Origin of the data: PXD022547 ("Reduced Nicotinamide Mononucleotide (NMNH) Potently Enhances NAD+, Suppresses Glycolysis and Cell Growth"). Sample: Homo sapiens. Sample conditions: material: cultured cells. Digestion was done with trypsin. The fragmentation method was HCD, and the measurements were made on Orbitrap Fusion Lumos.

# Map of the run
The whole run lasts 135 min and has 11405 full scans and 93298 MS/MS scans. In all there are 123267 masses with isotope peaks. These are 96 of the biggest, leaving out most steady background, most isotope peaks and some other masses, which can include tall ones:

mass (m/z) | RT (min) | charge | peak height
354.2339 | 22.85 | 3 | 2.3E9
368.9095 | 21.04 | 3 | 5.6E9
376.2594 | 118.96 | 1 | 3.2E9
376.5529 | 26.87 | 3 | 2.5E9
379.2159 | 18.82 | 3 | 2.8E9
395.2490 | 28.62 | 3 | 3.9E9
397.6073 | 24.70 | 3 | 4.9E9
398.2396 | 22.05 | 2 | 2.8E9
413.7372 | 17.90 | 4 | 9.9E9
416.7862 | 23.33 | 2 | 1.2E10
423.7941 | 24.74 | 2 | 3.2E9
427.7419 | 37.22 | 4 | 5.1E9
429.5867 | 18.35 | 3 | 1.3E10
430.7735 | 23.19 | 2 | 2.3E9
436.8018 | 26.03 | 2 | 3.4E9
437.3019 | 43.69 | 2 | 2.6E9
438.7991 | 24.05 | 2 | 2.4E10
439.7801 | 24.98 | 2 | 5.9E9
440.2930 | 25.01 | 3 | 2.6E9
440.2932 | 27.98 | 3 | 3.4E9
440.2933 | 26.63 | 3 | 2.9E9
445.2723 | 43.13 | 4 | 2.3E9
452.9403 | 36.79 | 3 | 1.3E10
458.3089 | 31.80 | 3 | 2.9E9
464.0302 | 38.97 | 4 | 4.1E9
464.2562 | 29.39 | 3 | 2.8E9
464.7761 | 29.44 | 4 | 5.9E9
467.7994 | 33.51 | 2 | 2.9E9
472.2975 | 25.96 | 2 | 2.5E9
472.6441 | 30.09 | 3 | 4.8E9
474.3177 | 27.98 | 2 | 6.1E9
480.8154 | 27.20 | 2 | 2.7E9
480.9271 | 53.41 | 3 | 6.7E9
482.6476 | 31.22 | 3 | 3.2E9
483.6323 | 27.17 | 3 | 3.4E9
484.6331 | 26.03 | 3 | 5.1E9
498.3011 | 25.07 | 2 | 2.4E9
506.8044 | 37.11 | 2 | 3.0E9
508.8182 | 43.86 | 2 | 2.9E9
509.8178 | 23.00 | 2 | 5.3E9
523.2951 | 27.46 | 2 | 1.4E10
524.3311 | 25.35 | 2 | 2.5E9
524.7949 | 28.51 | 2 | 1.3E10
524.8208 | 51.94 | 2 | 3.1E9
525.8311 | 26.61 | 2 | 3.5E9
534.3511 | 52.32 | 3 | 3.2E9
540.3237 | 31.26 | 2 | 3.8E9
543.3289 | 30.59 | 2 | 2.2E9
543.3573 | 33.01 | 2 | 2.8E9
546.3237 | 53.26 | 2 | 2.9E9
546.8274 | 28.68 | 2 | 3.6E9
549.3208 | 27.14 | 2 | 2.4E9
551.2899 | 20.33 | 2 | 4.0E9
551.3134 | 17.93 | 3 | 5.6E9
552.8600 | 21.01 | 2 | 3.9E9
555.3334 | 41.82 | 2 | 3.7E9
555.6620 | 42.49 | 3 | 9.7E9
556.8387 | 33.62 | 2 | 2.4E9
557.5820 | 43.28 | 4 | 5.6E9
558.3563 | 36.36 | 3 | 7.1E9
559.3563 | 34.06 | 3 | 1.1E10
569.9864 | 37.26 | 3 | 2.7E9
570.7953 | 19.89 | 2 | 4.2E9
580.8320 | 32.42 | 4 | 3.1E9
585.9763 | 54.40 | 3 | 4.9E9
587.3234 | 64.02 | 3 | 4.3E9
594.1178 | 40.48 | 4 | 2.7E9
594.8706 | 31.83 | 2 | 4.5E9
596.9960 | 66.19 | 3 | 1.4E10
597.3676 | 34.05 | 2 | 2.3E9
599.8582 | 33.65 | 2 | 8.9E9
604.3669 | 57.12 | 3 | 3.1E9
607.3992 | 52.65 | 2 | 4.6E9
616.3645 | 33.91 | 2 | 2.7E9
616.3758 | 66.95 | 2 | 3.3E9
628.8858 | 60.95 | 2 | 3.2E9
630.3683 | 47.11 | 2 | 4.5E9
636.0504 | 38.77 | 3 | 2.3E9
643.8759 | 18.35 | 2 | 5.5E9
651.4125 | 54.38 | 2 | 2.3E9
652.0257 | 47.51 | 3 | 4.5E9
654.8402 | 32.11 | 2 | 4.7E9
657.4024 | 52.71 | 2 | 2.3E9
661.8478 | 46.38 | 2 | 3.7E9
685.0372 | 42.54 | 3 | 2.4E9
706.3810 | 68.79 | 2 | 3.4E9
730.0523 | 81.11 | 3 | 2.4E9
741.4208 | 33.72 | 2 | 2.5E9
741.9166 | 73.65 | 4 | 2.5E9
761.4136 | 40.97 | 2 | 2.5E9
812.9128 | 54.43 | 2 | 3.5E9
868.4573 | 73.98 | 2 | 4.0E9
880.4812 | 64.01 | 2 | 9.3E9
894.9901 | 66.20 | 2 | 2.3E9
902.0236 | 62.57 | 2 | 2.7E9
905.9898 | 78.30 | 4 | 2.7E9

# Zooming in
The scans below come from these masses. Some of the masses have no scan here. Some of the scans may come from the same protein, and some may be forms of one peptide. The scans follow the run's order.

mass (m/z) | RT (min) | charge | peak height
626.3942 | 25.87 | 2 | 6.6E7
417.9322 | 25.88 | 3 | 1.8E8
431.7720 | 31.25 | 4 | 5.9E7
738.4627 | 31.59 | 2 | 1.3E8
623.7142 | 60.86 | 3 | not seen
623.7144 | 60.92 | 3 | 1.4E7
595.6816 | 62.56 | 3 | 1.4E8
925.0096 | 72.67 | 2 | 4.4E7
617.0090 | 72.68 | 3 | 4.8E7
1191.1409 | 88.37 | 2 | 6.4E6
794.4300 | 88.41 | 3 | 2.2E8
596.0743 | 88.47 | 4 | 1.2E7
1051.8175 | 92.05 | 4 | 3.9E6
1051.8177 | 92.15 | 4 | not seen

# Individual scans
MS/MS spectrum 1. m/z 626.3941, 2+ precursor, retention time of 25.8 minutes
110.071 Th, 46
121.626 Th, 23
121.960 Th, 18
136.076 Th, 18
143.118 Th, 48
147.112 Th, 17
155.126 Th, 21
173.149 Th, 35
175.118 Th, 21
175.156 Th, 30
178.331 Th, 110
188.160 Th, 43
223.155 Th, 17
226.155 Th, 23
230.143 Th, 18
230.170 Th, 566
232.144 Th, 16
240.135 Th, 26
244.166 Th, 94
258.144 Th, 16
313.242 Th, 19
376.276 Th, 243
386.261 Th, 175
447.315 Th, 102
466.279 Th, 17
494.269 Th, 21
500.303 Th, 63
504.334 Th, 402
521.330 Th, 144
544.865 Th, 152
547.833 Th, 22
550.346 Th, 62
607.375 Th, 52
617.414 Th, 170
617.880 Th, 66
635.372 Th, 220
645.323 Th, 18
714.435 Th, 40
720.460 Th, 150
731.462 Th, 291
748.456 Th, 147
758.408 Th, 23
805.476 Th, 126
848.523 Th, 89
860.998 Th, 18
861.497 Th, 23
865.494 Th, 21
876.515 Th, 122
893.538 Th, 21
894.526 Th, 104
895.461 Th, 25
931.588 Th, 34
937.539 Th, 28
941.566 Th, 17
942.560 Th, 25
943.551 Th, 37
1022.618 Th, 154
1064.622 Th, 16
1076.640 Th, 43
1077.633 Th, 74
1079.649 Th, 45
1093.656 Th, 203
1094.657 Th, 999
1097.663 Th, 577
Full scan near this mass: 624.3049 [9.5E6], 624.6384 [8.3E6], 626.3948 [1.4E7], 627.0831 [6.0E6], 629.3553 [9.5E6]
Fragment matches:
m/z 376.276: y1 +K[TMT6plex]
m/z 447.315: y2 +A
m/z 504.334: y3 +G
m/z 617.414: y4 +I
m/z 731.462: y5 +N
m/z 544.865: y6^2 +K[TMT6plex]
m/z 521.330: b2 +YK[TMT6plex]
m/z 635.372: b3 +N
m/z 748.456: b4 +I
m/z 805.476: b5 +G
m/z 876.515: b6 +A
m/z 714.435: y5-NH3
m/z 607.375: a3
m/z 720.460: a4
m/z 848.523: a6
m/z 617.880: precursor-NH3^2
m/z 136.076: imm. Y
m/z 230.170: tag ion
Assignment: YK[TMT6plex]NIGAK[TMT6plex] (confidence 99%)

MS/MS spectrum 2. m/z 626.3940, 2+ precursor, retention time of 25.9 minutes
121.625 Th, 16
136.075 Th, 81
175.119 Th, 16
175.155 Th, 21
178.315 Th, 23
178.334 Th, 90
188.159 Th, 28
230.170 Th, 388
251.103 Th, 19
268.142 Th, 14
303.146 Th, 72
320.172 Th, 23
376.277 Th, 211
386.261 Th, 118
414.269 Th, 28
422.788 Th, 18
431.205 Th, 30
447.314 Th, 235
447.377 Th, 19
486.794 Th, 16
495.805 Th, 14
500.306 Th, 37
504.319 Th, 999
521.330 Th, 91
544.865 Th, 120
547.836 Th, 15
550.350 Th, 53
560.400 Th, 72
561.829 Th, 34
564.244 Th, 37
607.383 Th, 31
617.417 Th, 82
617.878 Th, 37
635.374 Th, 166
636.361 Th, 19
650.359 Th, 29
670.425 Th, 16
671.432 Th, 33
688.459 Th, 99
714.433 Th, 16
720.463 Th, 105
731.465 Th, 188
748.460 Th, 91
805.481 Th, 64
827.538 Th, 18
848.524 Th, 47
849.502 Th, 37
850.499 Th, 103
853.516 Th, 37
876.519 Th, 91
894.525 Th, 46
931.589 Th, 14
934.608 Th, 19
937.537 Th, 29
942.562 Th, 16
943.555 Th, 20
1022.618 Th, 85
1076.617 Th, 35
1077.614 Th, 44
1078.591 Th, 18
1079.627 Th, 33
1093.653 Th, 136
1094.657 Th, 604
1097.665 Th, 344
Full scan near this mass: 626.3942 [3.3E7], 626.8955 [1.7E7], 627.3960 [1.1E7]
The same precursor as scan 1 and at about the same time. Recurring here: scan 1's b4, b5, b6, y1, y2, y4, y5 and y6^2.
Fragment matches:
m/z 376.277: y1 +K[TMT6plex]
m/z 447.314: y2 +A
m/z 617.417: y4 +IG
m/z 731.465: y5 +N
m/z 544.865: y6^2 +K[TMT6plex]
m/z 521.330: b2 +YK[TMT6plex]
m/z 635.374: b3 +N
m/z 748.460: b4 +I
m/z 805.481: b5 +G
m/z 876.519: b6 +A
m/z 714.433: y5-NH3
m/z 607.383: a3
m/z 720.463: a4
m/z 848.524: a6
m/z 617.878: precursor-NH3^2
m/z 136.075: imm. Y
m/z 230.170: tag ion
Assignment: YK[TMT6plex]NIGAK[TMT6plex] (confidence 99%)

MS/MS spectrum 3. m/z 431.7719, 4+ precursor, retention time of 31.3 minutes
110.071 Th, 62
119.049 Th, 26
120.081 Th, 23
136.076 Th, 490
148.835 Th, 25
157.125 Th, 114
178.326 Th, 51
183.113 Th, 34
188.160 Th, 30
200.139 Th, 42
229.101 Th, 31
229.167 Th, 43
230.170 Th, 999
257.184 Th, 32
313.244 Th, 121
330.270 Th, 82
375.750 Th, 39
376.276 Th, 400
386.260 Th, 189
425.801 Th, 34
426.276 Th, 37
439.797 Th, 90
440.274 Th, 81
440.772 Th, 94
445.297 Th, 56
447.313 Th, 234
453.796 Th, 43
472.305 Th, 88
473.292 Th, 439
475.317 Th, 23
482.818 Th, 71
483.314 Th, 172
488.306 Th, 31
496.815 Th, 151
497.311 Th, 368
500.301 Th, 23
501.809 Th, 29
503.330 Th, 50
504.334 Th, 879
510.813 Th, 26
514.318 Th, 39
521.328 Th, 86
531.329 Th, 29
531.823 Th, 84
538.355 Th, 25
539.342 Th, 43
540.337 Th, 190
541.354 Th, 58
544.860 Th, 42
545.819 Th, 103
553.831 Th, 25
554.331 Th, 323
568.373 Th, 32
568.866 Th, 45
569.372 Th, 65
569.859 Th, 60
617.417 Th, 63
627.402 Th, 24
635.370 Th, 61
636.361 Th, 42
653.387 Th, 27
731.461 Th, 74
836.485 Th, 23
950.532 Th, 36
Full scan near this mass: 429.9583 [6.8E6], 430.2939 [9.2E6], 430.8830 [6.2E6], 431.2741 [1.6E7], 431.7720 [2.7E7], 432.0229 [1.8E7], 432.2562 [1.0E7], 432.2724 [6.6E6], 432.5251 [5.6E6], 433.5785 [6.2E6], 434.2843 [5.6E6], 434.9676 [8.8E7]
Against scan 1, the neutral mass is about 472.28 Da heavier. Shared peaks include that scan's y1, y2, y3, y4, y5 and y6^2.
Fragment matches:
m/z 376.276: y1 +K[TMT6plex]
m/z 447.313: y2 +A
m/z 504.334: y3 +G
m/z 617.417: y4 +I
m/z 731.461: y5 +N
m/z 544.860: y6^2 +K[TMT6plex]
m/z 473.292: b2 +DK[TMT6plex]
m/z 636.361: b3 +Y
m/z 497.311: b4^2 +K[TMT6plex]
m/z 554.331: b5^2 +N
m/z 488.306: b4-H2O^2
m/z 545.819: b5-NH3^2
m/z 445.297: a2
m/z 472.305: internal-K[TMT6plex]N
m/z 521.328: internal-K[TMT6plex]Y
m/z 635.370: internal-YK[TMT6plex]N
m/z 136.076: imm. Y
m/z 230.170: tag ion
Assignment: DK[TMT6plex]YK[TMT6plex]NIGAK[TMT6plex] (confidence 99%)

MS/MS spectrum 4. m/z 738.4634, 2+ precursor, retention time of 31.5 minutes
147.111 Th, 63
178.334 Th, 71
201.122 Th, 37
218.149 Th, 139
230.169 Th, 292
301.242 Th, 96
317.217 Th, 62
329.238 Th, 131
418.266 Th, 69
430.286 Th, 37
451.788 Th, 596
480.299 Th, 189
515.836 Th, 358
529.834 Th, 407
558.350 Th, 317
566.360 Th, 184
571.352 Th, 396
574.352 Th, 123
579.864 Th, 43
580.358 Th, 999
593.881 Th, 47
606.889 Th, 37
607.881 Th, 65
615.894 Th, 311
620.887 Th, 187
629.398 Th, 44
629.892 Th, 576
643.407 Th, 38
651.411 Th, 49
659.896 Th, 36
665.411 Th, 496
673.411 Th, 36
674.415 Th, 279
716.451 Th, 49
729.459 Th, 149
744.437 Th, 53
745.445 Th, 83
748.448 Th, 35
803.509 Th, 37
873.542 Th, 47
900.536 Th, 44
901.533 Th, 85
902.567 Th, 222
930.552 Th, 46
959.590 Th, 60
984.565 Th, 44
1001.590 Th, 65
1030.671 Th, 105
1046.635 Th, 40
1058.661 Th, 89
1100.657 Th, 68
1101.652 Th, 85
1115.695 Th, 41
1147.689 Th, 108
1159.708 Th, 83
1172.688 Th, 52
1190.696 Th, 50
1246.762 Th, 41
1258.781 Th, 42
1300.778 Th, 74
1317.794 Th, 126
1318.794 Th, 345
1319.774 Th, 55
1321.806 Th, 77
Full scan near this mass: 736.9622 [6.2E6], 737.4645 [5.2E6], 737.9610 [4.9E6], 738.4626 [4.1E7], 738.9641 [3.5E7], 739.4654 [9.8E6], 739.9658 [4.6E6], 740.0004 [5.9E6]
Fragment matches:
m/z 803.509: y6
m/z 201.122: b2 +VT
m/z 673.411: b4 +K[TMT6plex]D
m/z 930.552: b7 +GVT
m/z 1100.657: b9 +VA
m/z 430.286: y2-NH3
m/z 900.536: y7-H2O
m/z 901.533: y7-NH3
m/z 1258.781: y8-NH3
m/z 629.398: y8-H2O^2
m/z 629.892: y8-NH3^2
m/z 729.459: precursor-H2O^2
m/z 230.169: tag ion
m/z 1101.652: b9 iso1
Assignment: VTK[TMT6plex]DGVTVAK[TMT6plex] (confidence 35%)

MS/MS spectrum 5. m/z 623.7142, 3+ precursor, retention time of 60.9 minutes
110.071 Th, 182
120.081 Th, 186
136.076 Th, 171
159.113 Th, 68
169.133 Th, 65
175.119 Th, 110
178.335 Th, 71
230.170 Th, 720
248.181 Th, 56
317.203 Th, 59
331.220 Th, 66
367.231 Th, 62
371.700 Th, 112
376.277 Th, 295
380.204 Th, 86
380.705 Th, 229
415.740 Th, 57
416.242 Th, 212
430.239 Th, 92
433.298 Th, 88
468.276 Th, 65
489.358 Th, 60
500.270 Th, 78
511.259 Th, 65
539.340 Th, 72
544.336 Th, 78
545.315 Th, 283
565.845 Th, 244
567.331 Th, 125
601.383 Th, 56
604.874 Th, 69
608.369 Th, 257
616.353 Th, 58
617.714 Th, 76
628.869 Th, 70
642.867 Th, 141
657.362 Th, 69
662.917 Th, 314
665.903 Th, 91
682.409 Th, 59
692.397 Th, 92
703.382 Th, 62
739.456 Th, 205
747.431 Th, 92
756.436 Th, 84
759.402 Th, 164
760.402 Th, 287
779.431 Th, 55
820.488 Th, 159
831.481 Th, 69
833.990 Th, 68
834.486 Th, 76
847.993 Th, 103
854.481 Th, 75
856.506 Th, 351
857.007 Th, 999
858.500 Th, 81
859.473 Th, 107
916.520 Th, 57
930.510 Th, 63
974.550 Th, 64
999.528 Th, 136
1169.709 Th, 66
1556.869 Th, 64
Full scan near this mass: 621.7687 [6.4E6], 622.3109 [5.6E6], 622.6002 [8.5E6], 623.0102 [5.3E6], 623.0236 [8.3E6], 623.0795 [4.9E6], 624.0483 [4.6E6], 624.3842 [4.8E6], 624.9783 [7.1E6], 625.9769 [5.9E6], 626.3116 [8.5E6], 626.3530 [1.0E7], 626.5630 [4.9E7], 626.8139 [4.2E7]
Fragment matches:
m/z 376.277: y1 +K[TMT6plex]
m/z 539.340: y2 +Y
m/z 739.456: y3 +K[Lactyl]
m/z 854.481: y4 +D
m/z 662.917: y6^2 +LK[TMT6plex]
m/z 317.203: b1 +[TMT6plex]-S
m/z 545.315: b3 +ID
m/z 565.845: b6^2 +LK[TMT6plex]D
m/z 665.903: b7^2 +K[Lactyl]
m/z 747.431: b8^2 +Y
m/z 617.714: precursor-H2O^3
m/z 136.076: imm. Y
m/z 230.170: tag ion
Assignment: [TMT6plex]-SIDLK[TMT6plex]DK[Lactyl]YK[TMT6plex] (confidence 75%)

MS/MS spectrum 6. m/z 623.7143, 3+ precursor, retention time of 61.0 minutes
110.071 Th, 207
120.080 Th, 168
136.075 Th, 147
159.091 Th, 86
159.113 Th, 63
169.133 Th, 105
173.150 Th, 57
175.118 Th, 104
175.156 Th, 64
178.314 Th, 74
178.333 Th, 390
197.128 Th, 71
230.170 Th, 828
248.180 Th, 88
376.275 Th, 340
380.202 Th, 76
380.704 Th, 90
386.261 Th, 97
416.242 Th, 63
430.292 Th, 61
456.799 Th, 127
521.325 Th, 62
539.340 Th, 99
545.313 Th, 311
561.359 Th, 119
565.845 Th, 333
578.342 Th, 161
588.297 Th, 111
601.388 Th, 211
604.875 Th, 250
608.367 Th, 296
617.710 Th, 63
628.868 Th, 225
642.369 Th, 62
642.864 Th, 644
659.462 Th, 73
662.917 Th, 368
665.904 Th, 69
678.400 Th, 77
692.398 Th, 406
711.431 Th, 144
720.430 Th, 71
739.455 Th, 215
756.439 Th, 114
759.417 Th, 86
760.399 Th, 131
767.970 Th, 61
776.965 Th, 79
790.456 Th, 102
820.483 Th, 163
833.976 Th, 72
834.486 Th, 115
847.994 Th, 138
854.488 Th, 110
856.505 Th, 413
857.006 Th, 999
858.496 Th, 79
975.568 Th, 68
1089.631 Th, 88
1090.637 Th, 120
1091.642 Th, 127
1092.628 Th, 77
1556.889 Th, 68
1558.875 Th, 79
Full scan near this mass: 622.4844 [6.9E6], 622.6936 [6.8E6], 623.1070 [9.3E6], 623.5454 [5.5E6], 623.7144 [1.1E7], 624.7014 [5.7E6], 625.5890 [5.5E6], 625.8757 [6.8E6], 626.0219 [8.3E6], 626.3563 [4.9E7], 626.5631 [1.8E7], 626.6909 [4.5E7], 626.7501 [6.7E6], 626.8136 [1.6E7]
Fragment matches:
m/z 376.275: y1 +K[TMT6plex]
m/z 539.340: y2 +Y
m/z 739.455: y3 +K[Lactyl]
m/z 854.488: y4 +D
m/z 662.917: y6^2 +LK[TMT6plex]
m/z 720.430: y7^2 +D
m/z 776.965: y8^2 +I
m/z 430.292: b2 +[TMT6plex]-SI
m/z 545.313: b3 +D
m/z 565.845: b6^2 +LK[TMT6plex]D
m/z 665.904: b7^2 +K[Lactyl]
m/z 521.325: y2-H2O
m/z 711.431: y7-H2O^2
m/z 767.970: y8-H2O^2
m/z 617.710: precursor-H2O^3
m/z 136.075: imm. Y
m/z 230.170: tag ion
Assignment: [TMT6plex]-SIDLK[TMT6plex]DK[Lactyl]YK[TMT6plex] (confidence 75%)

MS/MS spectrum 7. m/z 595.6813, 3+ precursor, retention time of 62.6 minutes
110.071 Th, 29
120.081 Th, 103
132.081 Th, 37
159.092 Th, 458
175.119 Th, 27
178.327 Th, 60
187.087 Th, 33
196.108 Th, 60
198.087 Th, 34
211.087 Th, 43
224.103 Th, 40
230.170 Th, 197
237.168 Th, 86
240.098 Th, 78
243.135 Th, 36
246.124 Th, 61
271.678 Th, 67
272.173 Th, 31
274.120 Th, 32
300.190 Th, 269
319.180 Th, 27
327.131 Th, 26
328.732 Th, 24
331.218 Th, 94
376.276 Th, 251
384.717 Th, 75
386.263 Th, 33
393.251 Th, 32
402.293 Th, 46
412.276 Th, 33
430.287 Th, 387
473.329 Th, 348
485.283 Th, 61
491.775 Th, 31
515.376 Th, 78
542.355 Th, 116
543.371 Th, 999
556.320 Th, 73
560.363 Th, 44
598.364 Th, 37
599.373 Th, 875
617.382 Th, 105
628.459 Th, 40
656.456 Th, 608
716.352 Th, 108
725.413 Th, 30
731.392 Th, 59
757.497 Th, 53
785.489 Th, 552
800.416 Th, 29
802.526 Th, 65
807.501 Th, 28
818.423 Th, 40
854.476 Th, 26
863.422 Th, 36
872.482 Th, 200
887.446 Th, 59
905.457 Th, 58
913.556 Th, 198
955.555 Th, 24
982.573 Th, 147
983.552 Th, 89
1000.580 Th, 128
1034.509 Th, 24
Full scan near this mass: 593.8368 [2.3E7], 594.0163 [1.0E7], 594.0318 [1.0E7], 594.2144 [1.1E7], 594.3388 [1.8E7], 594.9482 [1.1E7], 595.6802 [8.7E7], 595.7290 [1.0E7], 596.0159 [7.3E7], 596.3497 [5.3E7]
Fragment matches: nothing assigned
Assignment: not identified

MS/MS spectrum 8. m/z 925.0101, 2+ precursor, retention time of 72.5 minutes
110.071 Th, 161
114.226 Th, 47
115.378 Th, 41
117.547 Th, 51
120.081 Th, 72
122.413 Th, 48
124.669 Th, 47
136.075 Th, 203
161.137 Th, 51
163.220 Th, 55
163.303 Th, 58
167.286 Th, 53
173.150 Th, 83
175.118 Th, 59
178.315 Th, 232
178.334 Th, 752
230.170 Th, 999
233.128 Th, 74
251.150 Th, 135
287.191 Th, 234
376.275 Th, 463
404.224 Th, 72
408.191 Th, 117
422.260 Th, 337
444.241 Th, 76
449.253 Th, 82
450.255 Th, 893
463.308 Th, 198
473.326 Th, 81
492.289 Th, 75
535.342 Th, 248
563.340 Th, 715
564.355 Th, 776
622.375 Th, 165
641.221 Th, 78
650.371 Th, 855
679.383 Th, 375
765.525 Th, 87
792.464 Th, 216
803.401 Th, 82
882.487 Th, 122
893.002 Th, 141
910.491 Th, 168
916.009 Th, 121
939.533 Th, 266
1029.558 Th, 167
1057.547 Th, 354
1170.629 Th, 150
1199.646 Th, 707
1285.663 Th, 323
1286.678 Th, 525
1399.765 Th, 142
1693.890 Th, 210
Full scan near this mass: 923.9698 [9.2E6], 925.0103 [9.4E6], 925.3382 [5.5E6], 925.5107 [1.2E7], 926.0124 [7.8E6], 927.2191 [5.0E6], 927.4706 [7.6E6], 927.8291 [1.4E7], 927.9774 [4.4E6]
Fragment matches:
m/z 376.275: y1 +K[TMT6plex]
m/z 463.308: y2 +S
m/z 564.355: y3 +T
m/z 679.383: y4 +N[Deamidated]
m/z 792.464: y5 +I
m/z 939.533: y6 +F
m/z 1199.646: y8 +PY
m/z 1286.678: y9 +S
m/z 1399.765: y10 +I
m/z 287.191: b1 +[TMT6plex]-G
m/z 450.255: b2 +Y
m/z 563.340: b3 +I
m/z 650.371: b4 +S
m/z 910.491: b6 +PY
m/z 1057.547: b7 +F
m/z 1170.629: b8 +I
m/z 1285.663: b9 +N[Deamidated]
m/z 422.260: a2
m/z 535.342: a3
m/z 622.375: a4
m/z 882.487: a6
m/z 1029.558: a7
m/z 916.009: precursor-H2O^2
m/z 408.191: internal-PYF
m/z 120.081: imm. F
m/z 136.075: imm. Y
m/z 230.170: tag ion
Assignment: [TMT6plex]-GYISPYFIN[Deamidated]TSK[TMT6plex] (confidence 99%)

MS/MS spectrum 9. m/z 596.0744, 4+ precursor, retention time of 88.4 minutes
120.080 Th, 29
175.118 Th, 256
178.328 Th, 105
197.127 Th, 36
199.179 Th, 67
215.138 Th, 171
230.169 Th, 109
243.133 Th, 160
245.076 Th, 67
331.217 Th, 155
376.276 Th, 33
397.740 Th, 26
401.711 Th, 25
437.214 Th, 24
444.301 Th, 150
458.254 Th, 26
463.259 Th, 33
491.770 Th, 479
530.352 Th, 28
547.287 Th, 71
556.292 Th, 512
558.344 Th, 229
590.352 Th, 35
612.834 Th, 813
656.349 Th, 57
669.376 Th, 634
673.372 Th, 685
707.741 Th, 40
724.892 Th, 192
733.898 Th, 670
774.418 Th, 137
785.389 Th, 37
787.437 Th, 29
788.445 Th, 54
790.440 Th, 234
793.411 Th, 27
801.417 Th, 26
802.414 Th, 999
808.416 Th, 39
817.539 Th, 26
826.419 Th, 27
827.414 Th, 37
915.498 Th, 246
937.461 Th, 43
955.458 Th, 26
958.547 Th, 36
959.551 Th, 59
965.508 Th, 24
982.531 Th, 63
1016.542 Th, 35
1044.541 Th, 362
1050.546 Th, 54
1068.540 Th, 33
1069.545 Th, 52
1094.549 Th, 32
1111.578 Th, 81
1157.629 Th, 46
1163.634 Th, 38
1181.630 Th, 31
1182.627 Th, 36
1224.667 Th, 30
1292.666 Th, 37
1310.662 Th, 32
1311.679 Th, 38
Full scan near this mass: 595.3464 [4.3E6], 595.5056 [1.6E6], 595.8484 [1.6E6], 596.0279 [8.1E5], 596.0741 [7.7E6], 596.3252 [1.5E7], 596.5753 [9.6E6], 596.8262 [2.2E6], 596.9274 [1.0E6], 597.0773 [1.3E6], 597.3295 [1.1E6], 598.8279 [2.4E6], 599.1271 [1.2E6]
Fragment matches:
m/z 175.118: y1 +R
m/z 437.214: y3 +FD
m/z 397.740: y4^2 +K[TMT6plex]
m/z 463.259: y5^2 +M
m/z 982.531: y6 +G
m/z 491.770: y6^2
m/z 1111.578: y7 +E
m/z 556.292: y7^2
m/z 1224.667: y8 +I
m/z 612.834: y8^2
m/z 669.376: y9^2 +I
m/z 733.898: y10^2 +E
m/z 790.440: y11^2 +L
m/z 331.217: b1 +[TMT6plex]-T
m/z 444.301: b2 +L
m/z 558.344: b3 +N
m/z 673.372: b4 +D
m/z 802.414: b5 +E
m/z 915.498: b6 +L
m/z 1044.541: b7 +E
m/z 1157.629: b8 +I
m/z 965.508: y6-NH3
m/z 1094.549: y7-NH3
m/z 547.287: y7-H2O^2
m/z 724.892: y10-H2O^2
m/z 656.349: b4-NH3
m/z 785.389: b5-NH3
m/z 530.352: a3
m/z 774.418: a5
m/z 1016.542: a7
m/z 215.138: internal-EL-CO
m/z 243.133: internal-EL
m/z 245.076: internal-DE
m/z 120.080: imm. F
m/z 230.169: tag ion
Assignment: [TMT6plex]-TLNDELEIIEGMK[TMT6plex]FDR (confidence 99%)

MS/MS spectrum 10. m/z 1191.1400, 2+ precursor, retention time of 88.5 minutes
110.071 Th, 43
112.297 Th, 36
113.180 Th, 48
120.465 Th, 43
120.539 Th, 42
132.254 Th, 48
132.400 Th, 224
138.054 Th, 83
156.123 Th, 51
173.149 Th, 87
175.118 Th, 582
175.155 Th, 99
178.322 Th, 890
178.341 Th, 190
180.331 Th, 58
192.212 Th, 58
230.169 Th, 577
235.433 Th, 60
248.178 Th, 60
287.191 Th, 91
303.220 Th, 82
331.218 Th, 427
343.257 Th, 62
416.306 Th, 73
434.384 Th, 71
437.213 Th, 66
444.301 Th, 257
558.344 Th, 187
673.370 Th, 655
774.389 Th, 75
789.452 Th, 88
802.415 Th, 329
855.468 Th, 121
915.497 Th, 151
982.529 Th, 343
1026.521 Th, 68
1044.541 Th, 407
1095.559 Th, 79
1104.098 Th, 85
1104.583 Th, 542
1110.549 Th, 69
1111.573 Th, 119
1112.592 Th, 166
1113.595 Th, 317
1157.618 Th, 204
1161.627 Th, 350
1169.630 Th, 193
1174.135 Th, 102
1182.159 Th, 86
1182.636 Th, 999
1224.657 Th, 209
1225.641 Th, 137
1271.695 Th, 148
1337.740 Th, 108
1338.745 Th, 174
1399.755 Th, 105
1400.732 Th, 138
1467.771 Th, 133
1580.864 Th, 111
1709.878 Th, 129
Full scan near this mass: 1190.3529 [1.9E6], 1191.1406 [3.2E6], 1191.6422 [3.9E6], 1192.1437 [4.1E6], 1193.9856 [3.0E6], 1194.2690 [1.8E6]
The same neutral mass as scan 9, at another charge and at about the same time. Recurring here: that scan's b6, b7, b8, y1, y3, y6, y7 and y8.
Fragment matches:
m/z 175.118: y1 +R
m/z 437.213: y3 +FD
m/z 982.529: y6 +GMK[TMT6plex]
m/z 1111.573: y7 +E
m/z 1224.657: y8 +I
m/z 1337.740: y9 +I
m/z 331.218: b1 +[TMT6plex]-T
m/z 444.301: b2 +L
m/z 558.344: b3 +N
m/z 673.370: b4 +D
m/z 802.415: b5 +E
m/z 915.497: b6 +L
m/z 1044.541: b7 +E
m/z 1157.618: b8 +I
m/z 1399.755: b10 +IE
m/z 1026.521: b7-H2O
m/z 1095.559: b15-NH3^2
m/z 303.220: a1
m/z 416.306: a2
m/z 1182.636: precursor-NH3^2
m/z 230.169: tag ion
m/z 1338.745: y9 iso1
Assignment: [TMT6plex]-TLNDELEIIEGMK[TMT6plex]FDR (confidence 99%)

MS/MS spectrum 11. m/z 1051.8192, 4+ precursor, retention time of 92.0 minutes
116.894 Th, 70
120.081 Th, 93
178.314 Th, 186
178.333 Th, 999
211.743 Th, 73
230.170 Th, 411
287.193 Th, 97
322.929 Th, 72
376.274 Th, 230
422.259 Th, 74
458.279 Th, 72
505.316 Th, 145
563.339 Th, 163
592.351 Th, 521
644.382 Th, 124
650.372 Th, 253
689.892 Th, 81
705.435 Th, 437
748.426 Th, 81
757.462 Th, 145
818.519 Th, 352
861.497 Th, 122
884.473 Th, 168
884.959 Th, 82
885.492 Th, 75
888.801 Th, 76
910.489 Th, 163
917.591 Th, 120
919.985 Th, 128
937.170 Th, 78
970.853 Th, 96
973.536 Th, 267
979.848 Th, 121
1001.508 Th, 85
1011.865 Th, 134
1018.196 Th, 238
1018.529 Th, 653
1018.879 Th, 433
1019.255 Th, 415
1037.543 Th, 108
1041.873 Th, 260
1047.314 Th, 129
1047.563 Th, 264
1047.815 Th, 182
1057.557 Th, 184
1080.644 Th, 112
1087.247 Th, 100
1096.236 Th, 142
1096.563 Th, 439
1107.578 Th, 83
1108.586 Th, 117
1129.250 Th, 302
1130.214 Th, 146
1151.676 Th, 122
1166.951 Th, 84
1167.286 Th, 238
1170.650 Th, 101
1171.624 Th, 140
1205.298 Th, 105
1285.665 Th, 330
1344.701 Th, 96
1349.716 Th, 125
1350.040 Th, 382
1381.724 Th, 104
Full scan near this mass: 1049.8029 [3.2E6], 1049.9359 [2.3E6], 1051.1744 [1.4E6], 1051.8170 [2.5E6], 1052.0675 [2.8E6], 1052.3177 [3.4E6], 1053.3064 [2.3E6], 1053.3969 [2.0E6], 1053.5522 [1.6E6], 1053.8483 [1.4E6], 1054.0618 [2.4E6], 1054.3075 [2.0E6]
Fragment matches:
m/z 376.274: y1 +K[TMT6plex]
m/z 505.316: y2 +E
m/z 592.351: y3 +S
m/z 705.435: y4 +L
m/z 818.519: y5 +L
m/z 917.591: y6 +V
m/z 1080.644: y7 +Y
m/z 1151.676: y8 +A
m/z 973.536: y19^3
m/z 1011.865: y20^3 +N[Deamidated]
m/z 287.193: b1 +[TMT6plex]-G
m/z 563.339: b3 +YI
m/z 650.372: b4 +S
m/z 910.489: b6 +PY
m/z 1057.557: b7 +F
m/z 1170.650: b8 +I
m/z 1285.665: b9 +N[Deamidated]
m/z 937.170: b18^3
m/z 979.848: b19^3 +Q
m/z 1018.196: b20^3 +D
m/z 1041.873: b21^3 +A
m/z 1096.236: b22^3 +Y
m/z 1129.250: b23^3 +V
m/z 1166.951: b24^3 +L
m/z 422.259: a2
m/z 1047.314: precursor-NH3^4
m/z 120.081: imm. F
m/z 230.170: tag ion
m/z 1018.529: b20^3 iso1
m/z 1047.563: precursor-NH3^4 iso1
m/z 1047.815: precursor-NH3^4 iso2
m/z 1096.563: b22^3 iso1
m/z 1167.286: b24^3 iso1
Assignment: [TMT6plex]-GYISPYFIN[Deamidated]TSK[TMT6plex]GQK[TMT6plex]C[Carbamidomethyl]EFQDAYVLLSEK[TMT6plex] via the M+1 peak (confidence 80%)

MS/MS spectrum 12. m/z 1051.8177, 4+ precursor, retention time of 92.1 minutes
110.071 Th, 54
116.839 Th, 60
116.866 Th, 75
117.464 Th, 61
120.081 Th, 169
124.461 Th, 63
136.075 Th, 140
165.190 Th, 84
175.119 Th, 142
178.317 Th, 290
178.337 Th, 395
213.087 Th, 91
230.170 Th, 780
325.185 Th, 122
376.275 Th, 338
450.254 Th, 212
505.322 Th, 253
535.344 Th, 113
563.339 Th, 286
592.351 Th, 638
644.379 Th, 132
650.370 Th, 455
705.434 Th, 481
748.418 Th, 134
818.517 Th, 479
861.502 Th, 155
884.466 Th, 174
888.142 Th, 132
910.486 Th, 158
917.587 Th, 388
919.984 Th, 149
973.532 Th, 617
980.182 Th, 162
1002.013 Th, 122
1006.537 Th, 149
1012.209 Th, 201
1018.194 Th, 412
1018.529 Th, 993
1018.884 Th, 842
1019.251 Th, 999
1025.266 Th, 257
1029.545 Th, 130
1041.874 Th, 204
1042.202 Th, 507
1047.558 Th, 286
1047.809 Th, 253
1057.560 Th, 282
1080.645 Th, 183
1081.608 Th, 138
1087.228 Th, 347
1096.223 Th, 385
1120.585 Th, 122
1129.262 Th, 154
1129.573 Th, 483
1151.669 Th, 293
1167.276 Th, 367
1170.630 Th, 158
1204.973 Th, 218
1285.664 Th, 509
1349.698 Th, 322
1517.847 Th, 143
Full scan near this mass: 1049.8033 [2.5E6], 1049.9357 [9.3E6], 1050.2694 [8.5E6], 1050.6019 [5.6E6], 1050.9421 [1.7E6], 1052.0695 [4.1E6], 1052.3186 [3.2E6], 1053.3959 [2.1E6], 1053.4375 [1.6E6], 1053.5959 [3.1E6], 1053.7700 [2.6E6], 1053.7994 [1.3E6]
Fragment matches:
m/z 376.275: y1 +K[TMT6plex]
m/z 505.322: y2 +E
m/z 592.351: y3 +S
m/z 705.434: y4 +L
m/z 818.517: y5 +L
m/z 917.587: y6 +V
m/z 1080.645: y7 +Y
m/z 973.532: y19^3
m/z 450.254: b2 +[TMT6plex]-GY
m/z 563.339: b3 +I
m/z 650.370: b4 +S
m/z 910.486: b6 +PY
m/z 1057.560: b7 +F
m/z 1170.630: b8 +I
m/z 1285.664: b9 +N[Deamidated]
m/z 888.142: b17^3
m/z 1018.194: b20^3 +FQD
m/z 1041.874: b21^3 +A
m/z 1096.223: b22^3 +Y
m/z 535.344: a3
m/z 120.081: imm. F
m/z 136.075: imm. Y
m/z 230.170: tag ion
m/z 1018.529: b20^3 iso1
m/z 1042.202: b21^3 iso1
Assignment: [TMT6plex]-GYISPYFIN[Deamidated]TSK[TMT6plex]GQK[TMT6plex]C[Carbamidomethyl]EFQDAYVLLSEK[TMT6plex] via the M+1 peak (confidence 85%)

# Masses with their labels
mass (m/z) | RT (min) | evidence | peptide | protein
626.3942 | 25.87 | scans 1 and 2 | YK[TMT6plex]NIGAK[TMT6plex] | HSPD1
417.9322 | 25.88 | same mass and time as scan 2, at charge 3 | YK[TMT6plex]NIGAK[TMT6plex] | HSPD1
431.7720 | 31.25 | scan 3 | DK[TMT6plex]YK[TMT6plex]NIGAK[TMT6plex] | HSPD1
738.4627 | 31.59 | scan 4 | VTK[TMT6plex]DGVTVAK[TMT6plex] (only a guess) | HSPD1, if the peptide is right
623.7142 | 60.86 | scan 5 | [TMT6plex]-SIDLK[TMT6plex]DK[Lactyl]YK[TMT6plex] (uncertain) | HSPD1, if the peptide is right
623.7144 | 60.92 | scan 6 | [TMT6plex]-SIDLK[TMT6plex]DK[Lactyl]YK[TMT6plex] (uncertain) | HSPD1, if the peptide is right
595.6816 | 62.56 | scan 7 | not assigned | -
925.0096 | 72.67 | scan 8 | [TMT6plex]-GYISPYFIN[Deamidated]TSK[TMT6plex] | HSPD1
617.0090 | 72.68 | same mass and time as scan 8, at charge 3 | [TMT6plex]-GYISPYFIN[Deamidated]TSK[TMT6plex] | HSPD1
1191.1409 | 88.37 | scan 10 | [TMT6plex]-TLNDELEIIEGMK[TMT6plex]FDR | HSPD1
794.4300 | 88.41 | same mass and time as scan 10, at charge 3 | [TMT6plex]-TLNDELEIIEGMK[TMT6plex]FDR | HSPD1
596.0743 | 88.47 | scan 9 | [TMT6plex]-TLNDELEIIEGMK[TMT6plex]FDR | HSPD1
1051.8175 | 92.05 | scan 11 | [TMT6plex]-GYISPYFIN[Deamidated]TSK[TMT6plex]GQK[TMT6plex]C[Carbamidomethyl]EFQDAYVLLSEK[TMT6plex] via the M+1 peak (uncertain) | HSPD1, if the peptide is right
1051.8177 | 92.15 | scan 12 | [TMT6plex]-GYISPYFIN[Deamidated]TSK[TMT6plex]GQK[TMT6plex]C[Carbamidomethyl]EFQDAYVLLSEK[TMT6plex] via the M+1 peak | HSPD1

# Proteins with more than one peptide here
- Scans 1, 2, 3, 8, 9, 10 and 12: 5 peptides of 60 kDa heat shock protein, mitochondrial (HSPD1, P10809). These scans cover residues 88-96 and 206-249 of its 573 residues. Scans 4, 5, 6 and 11 may belong here too.